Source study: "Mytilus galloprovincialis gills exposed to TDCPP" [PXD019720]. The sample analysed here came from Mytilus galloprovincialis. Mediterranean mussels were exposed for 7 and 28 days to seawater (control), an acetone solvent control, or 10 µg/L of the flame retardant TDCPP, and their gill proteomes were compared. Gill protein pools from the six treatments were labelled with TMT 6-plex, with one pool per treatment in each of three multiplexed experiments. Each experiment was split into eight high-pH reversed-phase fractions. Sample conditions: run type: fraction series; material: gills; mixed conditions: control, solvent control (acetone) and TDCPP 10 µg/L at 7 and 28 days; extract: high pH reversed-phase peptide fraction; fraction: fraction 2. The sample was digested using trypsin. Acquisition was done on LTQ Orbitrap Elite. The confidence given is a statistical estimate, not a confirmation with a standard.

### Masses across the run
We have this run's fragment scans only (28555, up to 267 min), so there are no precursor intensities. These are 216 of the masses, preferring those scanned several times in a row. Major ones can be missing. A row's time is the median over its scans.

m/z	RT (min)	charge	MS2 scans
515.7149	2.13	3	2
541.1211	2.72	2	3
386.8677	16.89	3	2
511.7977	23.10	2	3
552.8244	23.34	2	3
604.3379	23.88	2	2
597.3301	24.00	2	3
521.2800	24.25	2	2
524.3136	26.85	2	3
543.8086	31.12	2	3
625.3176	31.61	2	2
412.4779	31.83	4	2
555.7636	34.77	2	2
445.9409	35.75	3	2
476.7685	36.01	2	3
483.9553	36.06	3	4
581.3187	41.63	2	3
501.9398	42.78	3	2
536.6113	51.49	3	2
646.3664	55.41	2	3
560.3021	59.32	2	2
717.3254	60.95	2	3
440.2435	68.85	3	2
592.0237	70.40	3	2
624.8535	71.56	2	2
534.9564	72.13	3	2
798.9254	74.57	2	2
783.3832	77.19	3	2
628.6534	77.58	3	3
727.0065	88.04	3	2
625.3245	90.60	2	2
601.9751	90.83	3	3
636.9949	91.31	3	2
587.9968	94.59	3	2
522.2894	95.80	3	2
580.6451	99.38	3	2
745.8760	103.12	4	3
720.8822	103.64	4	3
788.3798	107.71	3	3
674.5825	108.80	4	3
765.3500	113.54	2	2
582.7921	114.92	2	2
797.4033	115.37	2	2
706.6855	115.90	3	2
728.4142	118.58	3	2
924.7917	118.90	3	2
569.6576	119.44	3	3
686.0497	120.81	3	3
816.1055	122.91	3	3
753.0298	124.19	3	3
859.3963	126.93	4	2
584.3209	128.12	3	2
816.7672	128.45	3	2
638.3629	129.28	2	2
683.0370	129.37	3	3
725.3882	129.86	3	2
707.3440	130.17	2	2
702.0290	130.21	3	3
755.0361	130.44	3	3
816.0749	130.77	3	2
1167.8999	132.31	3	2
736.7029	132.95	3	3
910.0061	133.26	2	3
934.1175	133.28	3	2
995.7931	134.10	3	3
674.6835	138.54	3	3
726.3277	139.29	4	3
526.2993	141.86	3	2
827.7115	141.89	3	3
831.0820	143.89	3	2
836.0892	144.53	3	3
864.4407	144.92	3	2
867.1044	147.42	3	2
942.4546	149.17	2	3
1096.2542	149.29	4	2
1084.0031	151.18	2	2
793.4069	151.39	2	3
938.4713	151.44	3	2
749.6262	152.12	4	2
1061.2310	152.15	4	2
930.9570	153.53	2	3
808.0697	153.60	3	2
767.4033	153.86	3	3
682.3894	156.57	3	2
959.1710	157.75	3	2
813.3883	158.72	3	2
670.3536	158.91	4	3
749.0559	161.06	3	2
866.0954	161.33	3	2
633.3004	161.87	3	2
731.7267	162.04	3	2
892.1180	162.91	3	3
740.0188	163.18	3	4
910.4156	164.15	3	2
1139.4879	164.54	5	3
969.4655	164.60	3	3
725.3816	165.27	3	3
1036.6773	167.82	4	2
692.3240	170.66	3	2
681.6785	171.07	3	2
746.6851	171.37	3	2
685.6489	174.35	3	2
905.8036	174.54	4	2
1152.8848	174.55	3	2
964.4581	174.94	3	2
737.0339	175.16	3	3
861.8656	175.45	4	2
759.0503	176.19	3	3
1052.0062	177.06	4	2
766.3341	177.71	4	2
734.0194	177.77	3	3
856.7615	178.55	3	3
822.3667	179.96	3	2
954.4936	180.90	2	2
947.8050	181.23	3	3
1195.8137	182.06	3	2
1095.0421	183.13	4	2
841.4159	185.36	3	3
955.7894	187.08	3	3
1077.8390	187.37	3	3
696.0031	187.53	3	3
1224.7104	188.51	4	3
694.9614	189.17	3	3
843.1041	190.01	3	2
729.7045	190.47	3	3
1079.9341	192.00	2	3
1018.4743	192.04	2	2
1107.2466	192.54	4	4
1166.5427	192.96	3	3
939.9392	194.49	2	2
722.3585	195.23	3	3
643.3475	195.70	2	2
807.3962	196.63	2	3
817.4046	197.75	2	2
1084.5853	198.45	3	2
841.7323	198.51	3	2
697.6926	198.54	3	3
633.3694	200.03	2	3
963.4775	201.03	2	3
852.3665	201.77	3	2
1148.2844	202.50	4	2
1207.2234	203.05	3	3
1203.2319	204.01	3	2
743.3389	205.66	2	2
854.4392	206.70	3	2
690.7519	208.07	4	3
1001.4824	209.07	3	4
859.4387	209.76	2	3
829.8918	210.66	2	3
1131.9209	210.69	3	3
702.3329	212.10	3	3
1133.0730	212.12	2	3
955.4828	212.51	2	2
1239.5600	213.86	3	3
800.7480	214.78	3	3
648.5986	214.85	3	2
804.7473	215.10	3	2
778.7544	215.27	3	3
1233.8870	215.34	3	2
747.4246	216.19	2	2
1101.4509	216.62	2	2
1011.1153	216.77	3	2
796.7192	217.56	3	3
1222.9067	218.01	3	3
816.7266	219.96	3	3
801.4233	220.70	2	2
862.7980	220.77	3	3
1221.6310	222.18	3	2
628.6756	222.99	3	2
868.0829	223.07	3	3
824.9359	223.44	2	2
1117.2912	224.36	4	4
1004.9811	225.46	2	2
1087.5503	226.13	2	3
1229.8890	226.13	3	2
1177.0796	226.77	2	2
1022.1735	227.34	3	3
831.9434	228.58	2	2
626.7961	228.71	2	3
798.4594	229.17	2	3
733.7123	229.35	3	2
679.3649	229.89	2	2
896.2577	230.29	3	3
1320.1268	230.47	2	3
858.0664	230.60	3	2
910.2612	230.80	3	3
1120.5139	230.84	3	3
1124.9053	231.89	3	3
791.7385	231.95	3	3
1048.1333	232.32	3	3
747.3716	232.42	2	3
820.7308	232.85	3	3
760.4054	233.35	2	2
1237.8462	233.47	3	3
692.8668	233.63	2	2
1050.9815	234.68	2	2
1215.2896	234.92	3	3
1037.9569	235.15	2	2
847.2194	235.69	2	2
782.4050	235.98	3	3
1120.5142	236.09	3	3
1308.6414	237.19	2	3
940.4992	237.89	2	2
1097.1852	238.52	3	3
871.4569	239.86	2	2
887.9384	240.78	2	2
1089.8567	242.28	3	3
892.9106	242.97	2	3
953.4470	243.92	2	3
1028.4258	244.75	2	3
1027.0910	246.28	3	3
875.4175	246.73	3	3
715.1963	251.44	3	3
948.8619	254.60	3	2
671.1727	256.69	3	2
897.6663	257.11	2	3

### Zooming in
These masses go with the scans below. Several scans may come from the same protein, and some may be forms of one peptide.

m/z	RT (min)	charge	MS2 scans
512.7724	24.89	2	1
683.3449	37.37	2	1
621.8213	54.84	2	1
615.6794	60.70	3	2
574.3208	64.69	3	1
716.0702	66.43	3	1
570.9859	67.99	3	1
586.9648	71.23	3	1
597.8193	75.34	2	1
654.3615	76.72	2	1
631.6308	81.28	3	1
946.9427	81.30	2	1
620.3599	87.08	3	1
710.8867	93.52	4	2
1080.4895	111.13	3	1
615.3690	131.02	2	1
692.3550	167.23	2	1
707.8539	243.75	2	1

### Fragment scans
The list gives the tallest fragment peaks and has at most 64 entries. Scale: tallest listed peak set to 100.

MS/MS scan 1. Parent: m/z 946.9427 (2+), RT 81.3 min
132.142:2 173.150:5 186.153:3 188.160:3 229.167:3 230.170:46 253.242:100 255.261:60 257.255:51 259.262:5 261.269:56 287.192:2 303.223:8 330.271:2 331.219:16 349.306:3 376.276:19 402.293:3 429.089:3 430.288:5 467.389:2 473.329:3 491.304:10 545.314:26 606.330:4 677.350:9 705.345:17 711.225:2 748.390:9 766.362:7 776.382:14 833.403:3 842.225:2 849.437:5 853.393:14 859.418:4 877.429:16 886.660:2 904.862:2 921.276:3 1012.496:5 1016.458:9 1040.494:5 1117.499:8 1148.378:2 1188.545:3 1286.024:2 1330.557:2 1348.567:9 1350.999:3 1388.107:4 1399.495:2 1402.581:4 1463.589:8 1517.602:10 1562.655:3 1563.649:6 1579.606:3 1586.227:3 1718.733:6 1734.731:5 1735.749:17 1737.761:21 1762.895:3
Possible identities:
#1 [TMT6plex]-TVDC[Carbamidomethyl]ATYSC[Carbamidomethyl]DDK[TMT6plex] | very high, 99%
Protein: Uncharacterized protein (MGAL_10B061575, A0A8B6EA84)
Ions assigned: 230.170 [intact tag], 303.223 [a1], 331.219 [b1], 376.276 [y1], 402.293 [a2], 430.288 [b2], 491.304 [y2], 545.314 [b3], 606.330 [y3], 677.350 [a4], 705.345 [b4], 748.390 [a5], 766.362 [y4], 776.382 [b5], 849.437 [a6], 853.393 [y5], 859.418 [b6-H2O], 877.429 [b6], 1012.496 [a7], 1016.458 [y6], 1040.494 [b7], 1117.499 [y7], 1188.545 [y8], 1330.557 [y9-H2O], 1348.567 [y9], 1402.581 [b10], 1463.589 [y10], 1517.602 [b11], 1562.655 [y11], 1563.649 [y11 isotope]

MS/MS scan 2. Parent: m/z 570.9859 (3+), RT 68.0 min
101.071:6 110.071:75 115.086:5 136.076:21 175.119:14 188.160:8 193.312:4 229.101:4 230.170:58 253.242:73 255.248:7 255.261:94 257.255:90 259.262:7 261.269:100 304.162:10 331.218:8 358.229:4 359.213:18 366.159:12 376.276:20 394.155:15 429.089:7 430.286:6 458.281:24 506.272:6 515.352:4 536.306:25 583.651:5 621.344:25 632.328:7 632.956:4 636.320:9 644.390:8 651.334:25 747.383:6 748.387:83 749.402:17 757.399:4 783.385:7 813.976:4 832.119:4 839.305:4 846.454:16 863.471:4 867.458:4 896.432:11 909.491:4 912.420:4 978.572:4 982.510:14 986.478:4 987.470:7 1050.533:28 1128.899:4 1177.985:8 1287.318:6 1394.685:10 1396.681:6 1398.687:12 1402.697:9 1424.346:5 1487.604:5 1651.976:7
Possible identities:
#1 [TMT6plex]-EVYQVSDERK[TMT6plex] | very high, 99%
Protein: Large ribosomal subunit protein eL6 (MGAL_10B089532, A0A8B6EI40)
Ions assigned: 101.071 [imm(Q)], 136.076 [imm(Y)], 230.170 [intact tag], 359.213 [b1], 376.276 [y1], 430.286 [a2], 458.281 [b2], 515.352 [y2-NH3], 621.344 [b3], 644.390 [y3-NH3], 749.402 [b4], 846.454 [y5-NH3], 863.471 [y5], 1050.533 [b7]

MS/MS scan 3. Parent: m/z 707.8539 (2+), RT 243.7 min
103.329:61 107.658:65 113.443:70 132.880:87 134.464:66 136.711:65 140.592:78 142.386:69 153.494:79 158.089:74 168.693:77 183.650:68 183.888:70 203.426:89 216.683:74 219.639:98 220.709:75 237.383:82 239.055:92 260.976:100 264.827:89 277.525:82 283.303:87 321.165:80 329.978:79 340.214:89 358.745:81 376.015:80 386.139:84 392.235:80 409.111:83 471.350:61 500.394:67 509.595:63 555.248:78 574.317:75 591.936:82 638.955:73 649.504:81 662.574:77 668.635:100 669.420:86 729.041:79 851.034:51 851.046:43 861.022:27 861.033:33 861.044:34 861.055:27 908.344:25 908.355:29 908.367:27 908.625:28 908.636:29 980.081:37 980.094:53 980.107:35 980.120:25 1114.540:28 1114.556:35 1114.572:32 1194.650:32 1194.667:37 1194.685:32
Possible identities: no peptide assigned

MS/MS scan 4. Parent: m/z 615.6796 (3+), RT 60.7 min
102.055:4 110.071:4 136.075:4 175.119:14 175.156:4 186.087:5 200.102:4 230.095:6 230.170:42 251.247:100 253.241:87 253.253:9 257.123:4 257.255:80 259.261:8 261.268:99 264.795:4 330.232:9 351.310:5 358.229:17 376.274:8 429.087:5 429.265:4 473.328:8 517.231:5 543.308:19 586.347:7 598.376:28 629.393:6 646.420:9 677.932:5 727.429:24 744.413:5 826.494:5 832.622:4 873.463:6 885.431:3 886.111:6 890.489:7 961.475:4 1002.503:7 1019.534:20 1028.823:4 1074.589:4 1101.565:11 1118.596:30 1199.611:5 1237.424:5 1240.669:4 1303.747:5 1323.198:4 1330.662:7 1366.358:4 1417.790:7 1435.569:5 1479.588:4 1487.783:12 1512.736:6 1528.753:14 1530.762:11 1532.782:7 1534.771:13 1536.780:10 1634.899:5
Possible identities:
#1 [TMT6plex]-QANAIVEEDNK[TMT6plex]R | very high, 99%
Protein: Dynein regulatory complex subunit 3 (MGAL_10B047733, A0A8B6DGN3)
Ions assigned: 102.055 [imm(E)], 175.119 [y1], 230.170 [intact tag], 257.123 [internal ANA], 330.232 [a1], 358.229 [b1], 429.265 [b2], 543.308 [b3], 629.393 [y3-NH3], 646.420 [y3], 727.429 [b5], 826.494 [b6], 873.463 [y5-NH3], 890.489 [y5], 1002.503 [y6-NH3], 1019.534 [y6], 1101.565 [y7-NH3], 1118.596 [y7], 1199.611 [b9]

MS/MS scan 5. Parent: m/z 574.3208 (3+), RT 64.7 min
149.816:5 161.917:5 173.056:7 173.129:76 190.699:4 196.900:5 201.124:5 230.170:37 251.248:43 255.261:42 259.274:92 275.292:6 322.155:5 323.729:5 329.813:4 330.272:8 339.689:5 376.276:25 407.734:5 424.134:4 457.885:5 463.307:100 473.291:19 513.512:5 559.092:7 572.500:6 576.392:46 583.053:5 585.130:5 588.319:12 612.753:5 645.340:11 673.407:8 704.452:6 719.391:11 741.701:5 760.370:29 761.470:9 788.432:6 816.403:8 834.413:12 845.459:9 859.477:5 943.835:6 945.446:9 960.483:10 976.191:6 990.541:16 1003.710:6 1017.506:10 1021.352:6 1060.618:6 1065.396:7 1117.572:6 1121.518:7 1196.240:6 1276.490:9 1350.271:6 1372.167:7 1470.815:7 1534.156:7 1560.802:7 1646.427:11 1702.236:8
Possible identities:
#1 SIDK[TMT6plex]DGDGQISK[TMT6plex] | very high, 99%
Protein: Sulfhydryl light chain (MGAL_10B003648, A0A8B6FBT9)
Ions assigned: 173.129 [a2], 201.124 [b2], 230.170 [intact tag], 376.276 [y1], 463.307 [y2], 576.392 [y3], 588.319 [internal DK[TMT6plex]D], 645.340 [internal DK[TMT6plex]DG], 673.407 [b4], 704.452 [y4], 761.470 [y5], 788.432 [b5], 845.459 [b6], 859.477 [y6-NH3], 960.483 [b7], 1017.506 [b8]

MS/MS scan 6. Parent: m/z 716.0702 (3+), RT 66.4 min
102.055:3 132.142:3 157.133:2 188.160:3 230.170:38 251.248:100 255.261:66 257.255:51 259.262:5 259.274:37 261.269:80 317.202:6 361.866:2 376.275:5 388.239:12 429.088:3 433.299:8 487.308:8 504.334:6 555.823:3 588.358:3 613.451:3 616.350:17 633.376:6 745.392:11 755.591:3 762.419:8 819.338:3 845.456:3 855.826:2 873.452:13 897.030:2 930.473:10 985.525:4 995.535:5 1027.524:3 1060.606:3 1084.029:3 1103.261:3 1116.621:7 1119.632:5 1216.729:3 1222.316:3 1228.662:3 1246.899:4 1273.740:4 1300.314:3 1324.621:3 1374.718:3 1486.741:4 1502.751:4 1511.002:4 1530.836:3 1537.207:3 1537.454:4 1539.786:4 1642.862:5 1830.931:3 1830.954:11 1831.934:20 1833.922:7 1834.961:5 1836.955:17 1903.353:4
Possible identities:
#1 [TMT6plex]-SAVEEQGPK[TMT6plex]EEAGK[TMT6plex] | very high, 99%
Protein: Dynein regulatory complex subunit 3 (MGAL_10B047733, A0A8B6DGN3)
Ions assigned: 102.055 [imm(E)], 230.170 [intact tag], 317.202 [b1], 376.275 [y1], 388.239 [b2], 433.299 [y2], 487.308 [b3], 504.334 [y3], 588.358 [a4], 616.350 [b4], 633.376 [y4], 745.392 [b5], 762.419 [y5], 845.456 [a6], 873.452 [b6], 930.473 [b7], 1027.524 [b8], 1216.729 [y7], 1273.740 [y8], 1642.862 [b11]

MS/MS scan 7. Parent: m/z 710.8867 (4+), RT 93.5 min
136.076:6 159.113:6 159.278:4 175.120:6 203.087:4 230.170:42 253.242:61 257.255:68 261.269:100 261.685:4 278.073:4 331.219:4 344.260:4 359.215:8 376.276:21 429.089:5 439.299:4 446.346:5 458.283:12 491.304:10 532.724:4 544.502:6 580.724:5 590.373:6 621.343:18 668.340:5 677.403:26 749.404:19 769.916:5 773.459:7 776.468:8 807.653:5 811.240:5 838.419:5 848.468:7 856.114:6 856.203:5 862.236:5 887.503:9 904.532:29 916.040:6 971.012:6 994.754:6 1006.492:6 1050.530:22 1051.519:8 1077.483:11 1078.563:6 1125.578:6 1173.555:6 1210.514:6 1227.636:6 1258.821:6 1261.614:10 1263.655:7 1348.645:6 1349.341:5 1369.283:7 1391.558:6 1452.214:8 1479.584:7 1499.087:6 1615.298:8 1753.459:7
Relative to scan 2, this peptide measures about 1129.58 Da heavier. Recurring here: that scan's b1, b2, b3, b4, b7 and y1.
Possible identities:
#1 [TMT6plex]-EVYQVSDERK[TMT6plex]EDQVSVDK[TMT6plex] | very high, 99%
Protein: Large ribosomal subunit protein eL6 (MGAL_10B089532, A0A8B6EI40)
Ions assigned: 136.076 [imm(Y)], 230.170 [intact tag], 331.219 [a1], 359.215 [b1], 376.276 [y1], 458.283 [b2], 491.304 [y2], 590.373 [y3], 621.343 [b3], 668.340 [b9++], 677.403 [y4], 749.404 [b4], 776.468 [y5], 848.468 [b5], 887.503 [y6-NH3], 904.532 [y6], 1050.530 [b7]

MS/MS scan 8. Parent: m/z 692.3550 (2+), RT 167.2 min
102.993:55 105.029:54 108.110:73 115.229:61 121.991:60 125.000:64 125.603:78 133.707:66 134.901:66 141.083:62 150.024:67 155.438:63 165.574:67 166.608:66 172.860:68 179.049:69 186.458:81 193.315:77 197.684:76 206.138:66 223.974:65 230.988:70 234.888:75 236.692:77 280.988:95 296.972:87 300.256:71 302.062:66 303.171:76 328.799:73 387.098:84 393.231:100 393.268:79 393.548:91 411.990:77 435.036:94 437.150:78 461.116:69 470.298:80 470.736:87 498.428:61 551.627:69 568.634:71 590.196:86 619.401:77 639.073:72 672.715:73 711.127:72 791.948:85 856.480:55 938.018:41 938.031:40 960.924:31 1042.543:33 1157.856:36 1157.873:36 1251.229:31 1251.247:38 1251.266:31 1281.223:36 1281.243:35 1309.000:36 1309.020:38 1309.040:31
Possible identities:
#1 [TMT6plex]-YLLIDQETC[Carbamidomethyl] | high, 90%
Protein: a variant or close relative of EF-hand domain-containing protein (MGAL_10B022822, A0A8B6HUJ9)
Ions assigned: 179.049 [y1], 393.231 [b1], 619.401 [b3]

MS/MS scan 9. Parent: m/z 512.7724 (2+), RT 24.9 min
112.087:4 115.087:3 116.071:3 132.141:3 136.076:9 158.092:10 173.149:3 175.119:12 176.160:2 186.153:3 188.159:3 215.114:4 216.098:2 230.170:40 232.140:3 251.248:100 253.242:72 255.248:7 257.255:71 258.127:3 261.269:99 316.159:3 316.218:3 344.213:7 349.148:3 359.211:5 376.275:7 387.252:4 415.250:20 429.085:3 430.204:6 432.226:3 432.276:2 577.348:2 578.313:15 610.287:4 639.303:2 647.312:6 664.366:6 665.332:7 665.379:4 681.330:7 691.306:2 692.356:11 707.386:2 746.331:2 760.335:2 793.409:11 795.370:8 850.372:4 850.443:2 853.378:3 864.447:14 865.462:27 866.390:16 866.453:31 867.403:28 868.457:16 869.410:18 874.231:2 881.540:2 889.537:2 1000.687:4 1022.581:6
Possible identities:
#1 [TMT6plex]-NAYNTGR | very high, 99%
Protein: Fatty acid amide hydrolase 2 (MGAL_10B065968, A0A8B6C851)
Ions assigned: 112.087 [imm(R-NH3)], 136.076 [imm(Y)], 158.092 [y1-NH3], 175.119 [y1], 215.114 [y2-NH3], 230.170 [intact tag], 232.140 [y2], 316.159 [y3-NH3], 316.218 [a1], 344.213 [b1], 387.252 [a2], 415.250 [b2], 430.204 [y4-NH3], 578.313 [b3], 681.330 [y6], 692.356 [b4], 793.409 [b5]

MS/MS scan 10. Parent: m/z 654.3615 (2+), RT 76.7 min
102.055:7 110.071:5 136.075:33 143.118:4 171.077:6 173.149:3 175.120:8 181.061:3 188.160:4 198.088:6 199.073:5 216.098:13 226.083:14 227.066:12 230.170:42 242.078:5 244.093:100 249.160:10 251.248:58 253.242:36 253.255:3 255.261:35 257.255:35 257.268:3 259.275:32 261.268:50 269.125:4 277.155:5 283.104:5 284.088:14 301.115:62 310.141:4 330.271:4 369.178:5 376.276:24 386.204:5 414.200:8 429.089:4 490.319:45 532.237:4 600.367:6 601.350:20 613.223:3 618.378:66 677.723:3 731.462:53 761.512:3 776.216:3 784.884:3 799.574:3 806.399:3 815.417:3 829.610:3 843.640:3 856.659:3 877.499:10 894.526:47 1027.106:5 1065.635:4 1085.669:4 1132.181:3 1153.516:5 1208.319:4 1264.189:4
Possible identities:
#1 NEGIYIQNK[TMT6plex] | very high, 99%
Protein: Major vault protein (MGAL_10B015705, A0A8B6H5L2)
Ions assigned: 102.055 [imm(E)], 136.075 [imm(Y)], 216.098 [a2], 226.083 [b2-H2O], 227.066 [b2-NH3], 230.170 [intact tag], 244.093 [b2], 249.160 [internal IY-CO], 277.155 [internal IY], 283.104 [b3-H2O], 284.088 [b3-NH3], 301.115 [b3], 376.276 [y1], 386.204 [a4], 414.200 [b4], 490.319 [y2], 600.367 [y3-H2O], 601.350 [y3-NH3], 618.378 [y3], 731.462 [y4], 877.499 [y5-NH3], 894.526 [y5]

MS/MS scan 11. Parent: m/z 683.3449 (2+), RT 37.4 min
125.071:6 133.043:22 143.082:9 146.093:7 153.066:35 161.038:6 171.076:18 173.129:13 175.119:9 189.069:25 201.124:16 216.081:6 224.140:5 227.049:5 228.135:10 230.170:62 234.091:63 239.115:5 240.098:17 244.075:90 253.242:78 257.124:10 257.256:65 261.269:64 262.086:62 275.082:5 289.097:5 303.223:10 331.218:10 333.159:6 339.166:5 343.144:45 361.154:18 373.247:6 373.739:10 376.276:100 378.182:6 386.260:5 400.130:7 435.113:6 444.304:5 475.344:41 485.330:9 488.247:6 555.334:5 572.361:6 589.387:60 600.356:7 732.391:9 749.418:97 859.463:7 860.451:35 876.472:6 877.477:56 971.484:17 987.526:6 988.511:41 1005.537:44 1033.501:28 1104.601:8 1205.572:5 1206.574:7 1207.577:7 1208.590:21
Possible identities:
#1 C[Carbamidomethyl]TVQQC[Carbamidomethyl]NVK[TMT6plex] | very high, 99%
Protein: Uncharacterized protein (MGAL_10B061575, A0A8B6EA84)
Ions assigned: 133.043 [a1], 173.129 [internal TV-CO], 201.124 [internal TV], 228.135 [internal VQ], 230.170 [intact tag], 234.091 [a2], 244.075 [b2-H2O], 257.124 [internal QQ], 262.086 [b2], 275.082 [internal C[Carbamidomethyl]N], 289.097 [internal QC[Carbamidomethyl]], 333.159 [a3], 343.144 [b3-H2O], 361.154 [b3], 376.276 [y1], 475.344 [y2], 572.361 [y3-NH3], 589.387 [y3], 732.391 [y4-NH3], 749.418 [y4], 860.451 [y5-NH3], 877.477 [y5], 988.511 [y6-NH3], 1005.537 [y6], 1104.601 [y7]

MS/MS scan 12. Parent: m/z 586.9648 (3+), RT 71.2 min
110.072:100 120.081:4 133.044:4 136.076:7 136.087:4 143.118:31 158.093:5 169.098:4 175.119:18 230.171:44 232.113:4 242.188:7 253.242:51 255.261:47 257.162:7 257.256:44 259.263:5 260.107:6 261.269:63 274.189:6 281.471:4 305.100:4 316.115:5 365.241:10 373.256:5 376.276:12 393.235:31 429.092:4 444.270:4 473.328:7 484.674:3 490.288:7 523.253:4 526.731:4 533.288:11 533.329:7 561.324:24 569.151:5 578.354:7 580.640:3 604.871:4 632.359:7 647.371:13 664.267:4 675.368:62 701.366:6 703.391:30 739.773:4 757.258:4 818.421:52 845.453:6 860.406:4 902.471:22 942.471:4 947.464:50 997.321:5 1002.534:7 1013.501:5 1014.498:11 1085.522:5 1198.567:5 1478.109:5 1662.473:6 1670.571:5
Possible identities:
#1 [TMT6plex]-YPANHEDAVC[Carbamidomethyl]VVR | very high, 99%
Protein: Alpha/beta hydrolase fold-3 domain-containing protein (MGAL_10B028443, A0A8B6FEK5)
Ions assigned: 110.072 [imm(H)], 133.044 [imm(C(cam))], 136.076 [imm(Y)], 158.093 [y1-NH3], 169.098 [internal PA], 175.119 [y1], 230.171 [intact tag], 232.113 [internal VC[Carbamidomethyl]-CO], 257.162 [y2-NH3], 260.107 [internal VC[Carbamidomethyl]], 274.189 [y2], 316.115 [internal EDA], 365.241 [a1], 373.256 [y3], 393.235 [b1], 490.288 [b2], 533.288 [y4], 533.329 [a3], 561.324 [b3], 632.359 [y5], 647.371 [a4], 664.267 [internal PANHED], 675.368 [b4], 703.391 [y6], 818.421 [y7], 947.464 [y8], 1198.567 [y10]

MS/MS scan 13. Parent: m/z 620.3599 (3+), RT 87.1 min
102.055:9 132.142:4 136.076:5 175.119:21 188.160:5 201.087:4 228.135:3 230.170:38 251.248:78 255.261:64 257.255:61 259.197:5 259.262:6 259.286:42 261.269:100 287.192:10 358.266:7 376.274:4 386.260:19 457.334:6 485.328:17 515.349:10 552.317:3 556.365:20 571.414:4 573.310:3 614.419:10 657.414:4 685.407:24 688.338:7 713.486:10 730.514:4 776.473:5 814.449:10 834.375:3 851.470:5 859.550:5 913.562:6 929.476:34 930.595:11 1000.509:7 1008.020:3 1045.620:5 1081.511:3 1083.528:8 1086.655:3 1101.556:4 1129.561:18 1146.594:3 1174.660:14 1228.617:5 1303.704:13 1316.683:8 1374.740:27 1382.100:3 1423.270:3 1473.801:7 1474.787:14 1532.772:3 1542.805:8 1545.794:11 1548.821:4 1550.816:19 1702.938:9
Possible identities:
#1 [TMT6plex]-GVVAEEDAEVVK[TMT6plex]R | very high, 99%
Protein: Fatty acid amide hydrolase 2 (MGAL_10B065968, A0A8B6C851)
Ions assigned: 102.055 [imm(E)], 175.119 [y1], 230.170 [intact tag], 259.197 [a1], 287.192 [b1], 358.266 [a2], 386.260 [b2], 457.334 [a3], 485.328 [b3], 515.349 [y2-NH3], 556.365 [b4], 614.419 [y3-NH3], 657.414 [a5], 685.407 [b5], 713.486 [y4-NH3], 730.514 [y4], 814.449 [b6], 859.550 [y5], 913.562 [y6-NH3], 929.476 [b7], 930.595 [y6], 1000.509 [b8], 1045.620 [y7], 1101.556 [a9], 1129.561 [b9], 1174.660 [y8], 1228.617 [b10], 1303.704 [y9], 1374.740 [y10], 1473.801 [y11]

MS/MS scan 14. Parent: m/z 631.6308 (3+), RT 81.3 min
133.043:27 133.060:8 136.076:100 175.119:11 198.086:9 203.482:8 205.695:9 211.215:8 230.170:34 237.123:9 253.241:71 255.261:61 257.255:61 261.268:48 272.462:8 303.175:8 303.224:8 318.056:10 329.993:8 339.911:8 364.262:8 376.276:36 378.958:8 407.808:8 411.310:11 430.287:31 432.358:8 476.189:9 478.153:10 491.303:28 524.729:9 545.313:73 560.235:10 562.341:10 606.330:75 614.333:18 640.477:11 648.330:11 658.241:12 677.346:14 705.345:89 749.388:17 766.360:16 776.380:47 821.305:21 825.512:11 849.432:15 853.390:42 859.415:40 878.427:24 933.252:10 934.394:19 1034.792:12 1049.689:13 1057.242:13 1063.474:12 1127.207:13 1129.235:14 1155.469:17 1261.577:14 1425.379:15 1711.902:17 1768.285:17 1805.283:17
The same neutral mass as scan 1, at another charge and at about the same time. Shared peaks include scan 1's b3, b4, b5, y1, y2, y3, y4 and y5.
Possible identities:
#1 [TMT6plex]-TVDC[Carbamidomethyl]ATYSC[Carbamidomethyl]DDK[TMT6plex] | very high, 99%
Protein: Uncharacterized protein (MGAL_10B061575, A0A8B6EA84)
Ions assigned: 133.043 [imm(C(cam))], 136.076 [imm(Y)], 230.170 [intact tag], 303.224 [a1], 376.276 [y1], 430.287 [b2], 491.303 [y2], 545.313 [b3], 606.330 [y3], 677.346 [a4], 705.345 [b4], 766.360 [y4], 776.380 [b5], 853.390 [y5], 859.415 [b6-H2O]

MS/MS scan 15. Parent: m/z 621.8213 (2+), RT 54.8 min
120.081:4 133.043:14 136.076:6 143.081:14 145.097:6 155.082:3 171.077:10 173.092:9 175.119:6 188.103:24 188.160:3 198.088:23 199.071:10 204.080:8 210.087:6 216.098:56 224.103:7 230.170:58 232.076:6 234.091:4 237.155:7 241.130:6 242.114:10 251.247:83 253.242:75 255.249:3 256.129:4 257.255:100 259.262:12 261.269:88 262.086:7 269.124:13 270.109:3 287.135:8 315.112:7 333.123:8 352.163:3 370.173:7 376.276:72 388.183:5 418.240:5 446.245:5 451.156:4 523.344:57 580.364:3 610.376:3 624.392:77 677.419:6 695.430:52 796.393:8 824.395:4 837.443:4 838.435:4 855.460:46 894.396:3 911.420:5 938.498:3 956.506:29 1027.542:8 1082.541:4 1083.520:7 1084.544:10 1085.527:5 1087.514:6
Possible identities:
#1 NTATC[Carbamidomethyl]ATFK[TMT6plex] | very high, 99%
Protein: Uncharacterized protein (MGAL_10B061575, A0A8B6EA84)
Ions assigned: 120.081 [imm(F)], 133.043 [imm(C(cam))], 145.097 [internal TA-CO], 155.082 [internal TA-H2O], 173.092 [internal TA], 188.103 [a2], 198.088 [b2-H2O], 199.071 [b2-NH3], 204.080 [internal C[Carbamidomethyl]A-CO], 216.098 [b2], 230.170 [intact tag], 232.076 [internal C[Carbamidomethyl]A], 234.091 [internal TC[Carbamidomethyl]-CO], 262.086 [internal TC[Carbamidomethyl]], 269.124 [b3-H2O], 270.109 [b3-NH3], 287.135 [b3], 315.112 [internal ATC[Carbamidomethyl]-H2O], 333.123 [internal ATC[Carbamidomethyl]], 370.173 [b4-H2O], 376.276 [y1], 388.183 [b4], 523.344 [y2], 624.392 [y3], 677.419 [y4-H2O], 695.430 [y4], 837.443 [y5-H2O], 838.435 [y5-NH3], 855.460 [y5], 938.498 [y6-H2O], 956.506 [y6], 1027.542 [y7]

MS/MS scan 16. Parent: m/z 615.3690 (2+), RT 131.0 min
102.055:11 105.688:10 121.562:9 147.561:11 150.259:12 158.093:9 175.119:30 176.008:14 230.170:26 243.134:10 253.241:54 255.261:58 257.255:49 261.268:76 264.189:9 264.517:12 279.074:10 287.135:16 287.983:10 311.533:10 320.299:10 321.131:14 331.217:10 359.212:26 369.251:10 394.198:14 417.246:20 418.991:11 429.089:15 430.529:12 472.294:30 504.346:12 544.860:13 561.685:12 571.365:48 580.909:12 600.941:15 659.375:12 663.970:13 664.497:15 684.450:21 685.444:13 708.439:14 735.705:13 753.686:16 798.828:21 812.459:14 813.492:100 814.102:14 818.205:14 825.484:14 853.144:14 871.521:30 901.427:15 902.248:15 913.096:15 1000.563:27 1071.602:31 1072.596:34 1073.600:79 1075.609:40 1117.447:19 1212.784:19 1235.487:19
Possible identities:
#1 [TMT6plex]-ELVLEIER | high, 95%
Protein: Centrosomal protein CEP135 (MGAL_10B079780, A0A8B6DNA3)
Ions assigned: 102.055 [imm(E)], 158.093 [y1-NH3], 175.119 [y1], 230.170 [intact tag], 287.135 [y2-NH3], 331.217 [a1], 359.212 [b1], 417.246 [y3], 472.294 [b2], 571.365 [b3], 659.375 [y5], 684.450 [b4], 813.492 [b5], 871.521 [y7]

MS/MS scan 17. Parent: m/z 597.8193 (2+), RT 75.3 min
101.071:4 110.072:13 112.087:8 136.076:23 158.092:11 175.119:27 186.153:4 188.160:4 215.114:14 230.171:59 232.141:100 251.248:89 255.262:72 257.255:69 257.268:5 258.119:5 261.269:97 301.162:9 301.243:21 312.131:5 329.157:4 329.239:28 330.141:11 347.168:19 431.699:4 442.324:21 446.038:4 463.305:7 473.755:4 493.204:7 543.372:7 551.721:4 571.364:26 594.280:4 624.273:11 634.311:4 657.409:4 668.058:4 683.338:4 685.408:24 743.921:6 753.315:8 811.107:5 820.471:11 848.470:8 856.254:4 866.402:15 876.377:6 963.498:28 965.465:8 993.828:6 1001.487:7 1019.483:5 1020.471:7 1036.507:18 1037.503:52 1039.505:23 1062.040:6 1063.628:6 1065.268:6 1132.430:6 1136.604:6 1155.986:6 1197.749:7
Possible identities:
#1 [TMT6plex]-VIENYN[Deamidated]GR | very high, 99%
Protein: DUF1330 domain-containing protein (MGAL_10B028716, A0A8B6EC95)
Ions assigned: 112.087 [imm(R-NH3)], 136.076 [imm(Y)], 158.092 [y1-NH3], 175.119 [y1], 215.114 [y2-NH3], 230.171 [intact tag], 232.141 [y2], 301.243 [a1], 329.157 [y3-H2O], 329.239 [b1], 330.141 [y3-NH3], 347.168 [y3], 442.324 [b2], 493.204 [y4-NH3], 543.372 [a3], 571.364 [b3], 624.273 [y5], 685.408 [b4], 753.315 [y6], 848.470 [b5], 866.402 [y7], 963.498 [b6]

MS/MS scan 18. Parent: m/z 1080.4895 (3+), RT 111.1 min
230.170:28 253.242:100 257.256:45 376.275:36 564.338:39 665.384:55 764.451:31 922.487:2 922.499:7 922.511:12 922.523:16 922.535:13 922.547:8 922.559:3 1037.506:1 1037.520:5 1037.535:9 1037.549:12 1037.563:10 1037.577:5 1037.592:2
Possible identities:
#1 [TMT6plex]-DRENC[Carbamidomethyl]VQYDC[Carbamidomethyl]QSMTDADGTVTGMK[TMT6plex] | high, 90%
Protein: Uncharacterized protein (MGAL_10B061575, A0A8B6EA84)
Ions assigned: 230.170 [intact tag], 376.275 [y1], 564.338 [y3], 665.384 [y4], 764.451 [y5], 922.523 [y7], 1037.549 [y8]

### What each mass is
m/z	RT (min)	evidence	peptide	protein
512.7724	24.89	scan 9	[TMT6plex]-NAYNTGR	Fatty acid amide hydrolase 2 (A0A8B6C851)
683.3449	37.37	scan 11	C[Carbamidomethyl]TVQQC[Carbamidomethyl]NVK[TMT6plex]	Uncharacterized protein (A0A8B6EA84)
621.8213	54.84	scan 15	NTATC[Carbamidomethyl]ATFK[TMT6plex]	Uncharacterized protein (A0A8B6EA84)
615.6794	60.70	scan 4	[TMT6plex]-QANAIVEEDNK[TMT6plex]R	Dynein regulatory complex subunit 3 (A0A8B6DGN3)
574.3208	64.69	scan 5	SIDK[TMT6plex]DGDGQISK[TMT6plex]	Sulfhydryl light chain (A0A8B6FBT9)
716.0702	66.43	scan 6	[TMT6plex]-SAVEEQGPK[TMT6plex]EEAGK[TMT6plex]	Dynein regulatory complex subunit 3 (A0A8B6DGN3)
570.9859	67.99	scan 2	[TMT6plex]-EVYQVSDERK[TMT6plex]	Large ribosomal subunit protein eL6 (A0A8B6EI40)
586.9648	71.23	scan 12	[TMT6plex]-YPANHEDAVC[Carbamidomethyl]VVR	Alpha/beta hydrolase fold-3 domain-containing protein (A0A8B6FEK5)
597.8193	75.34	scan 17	[TMT6plex]-VIENYN[Deamidated]GR	DUF1330 domain-containing protein (A0A8B6EC95)
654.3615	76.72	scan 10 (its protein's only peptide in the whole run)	NEGIYIQNK[TMT6plex]	Major vault protein (A0A8B6H5L2) (rests on one peptide)
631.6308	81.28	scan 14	[TMT6plex]-TVDC[Carbamidomethyl]ATYSC[Carbamidomethyl]DDK[TMT6plex]	Uncharacterized protein (A0A8B6EA84)
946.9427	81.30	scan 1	[TMT6plex]-TVDC[Carbamidomethyl]ATYSC[Carbamidomethyl]DDK[TMT6plex]	Uncharacterized protein (A0A8B6EA84)
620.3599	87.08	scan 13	[TMT6plex]-GVVAEEDAEVVK[TMT6plex]R	Fatty acid amide hydrolase 2 (A0A8B6C851)
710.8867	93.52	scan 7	[TMT6plex]-EVYQVSDERK[TMT6plex]EDQVSVDK[TMT6plex]	Large ribosomal subunit protein eL6 (A0A8B6EI40)
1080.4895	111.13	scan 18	[TMT6plex]-DRENC[Carbamidomethyl]VQYDC[Carbamidomethyl]QSMTDADGTVTGMK[TMT6plex]	Uncharacterized protein (A0A8B6EA84)
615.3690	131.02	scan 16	[TMT6plex]-ELVLEIER	Centrosomal protein CEP135 (A0A8B6DNA3)
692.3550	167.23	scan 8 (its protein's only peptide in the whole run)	[TMT6plex]-YLLIDQETC[Carbamidomethyl]	a variant or close relative of EF-hand domain-containing protein (A0A8B6HUJ9) (rests on one peptide)
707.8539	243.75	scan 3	unknown	-

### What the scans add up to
- Scans 1, 11, 14, 15 and 18: 4 peptides of Uncharacterized protein (MGAL_10B061575, A0A8B6EA84). These scans cover residues 48-59, 84-92, 142-165 and 243-251 of its 314 residues.
- Scans 2 and 7: 2 peptides of Large ribosomal subunit protein eL6 (MGAL_10B089532, A0A8B6EI40). These scans cover residues 163-180 of its 216 residues.
- Scans 4 and 6: 2 peptides of Dynein regulatory complex subunit 3 (MGAL_10B047733, A0A8B6DGN3). These scans cover residues 26-39 and 224-235 of its 531 residues.
- Scans 9 and 13: 2 peptides of Fatty acid amide hydrolase 2 (MGAL_10B065968, A0A8B6C851). These scans cover residues 155-167 and 200-206 of its 532 residues.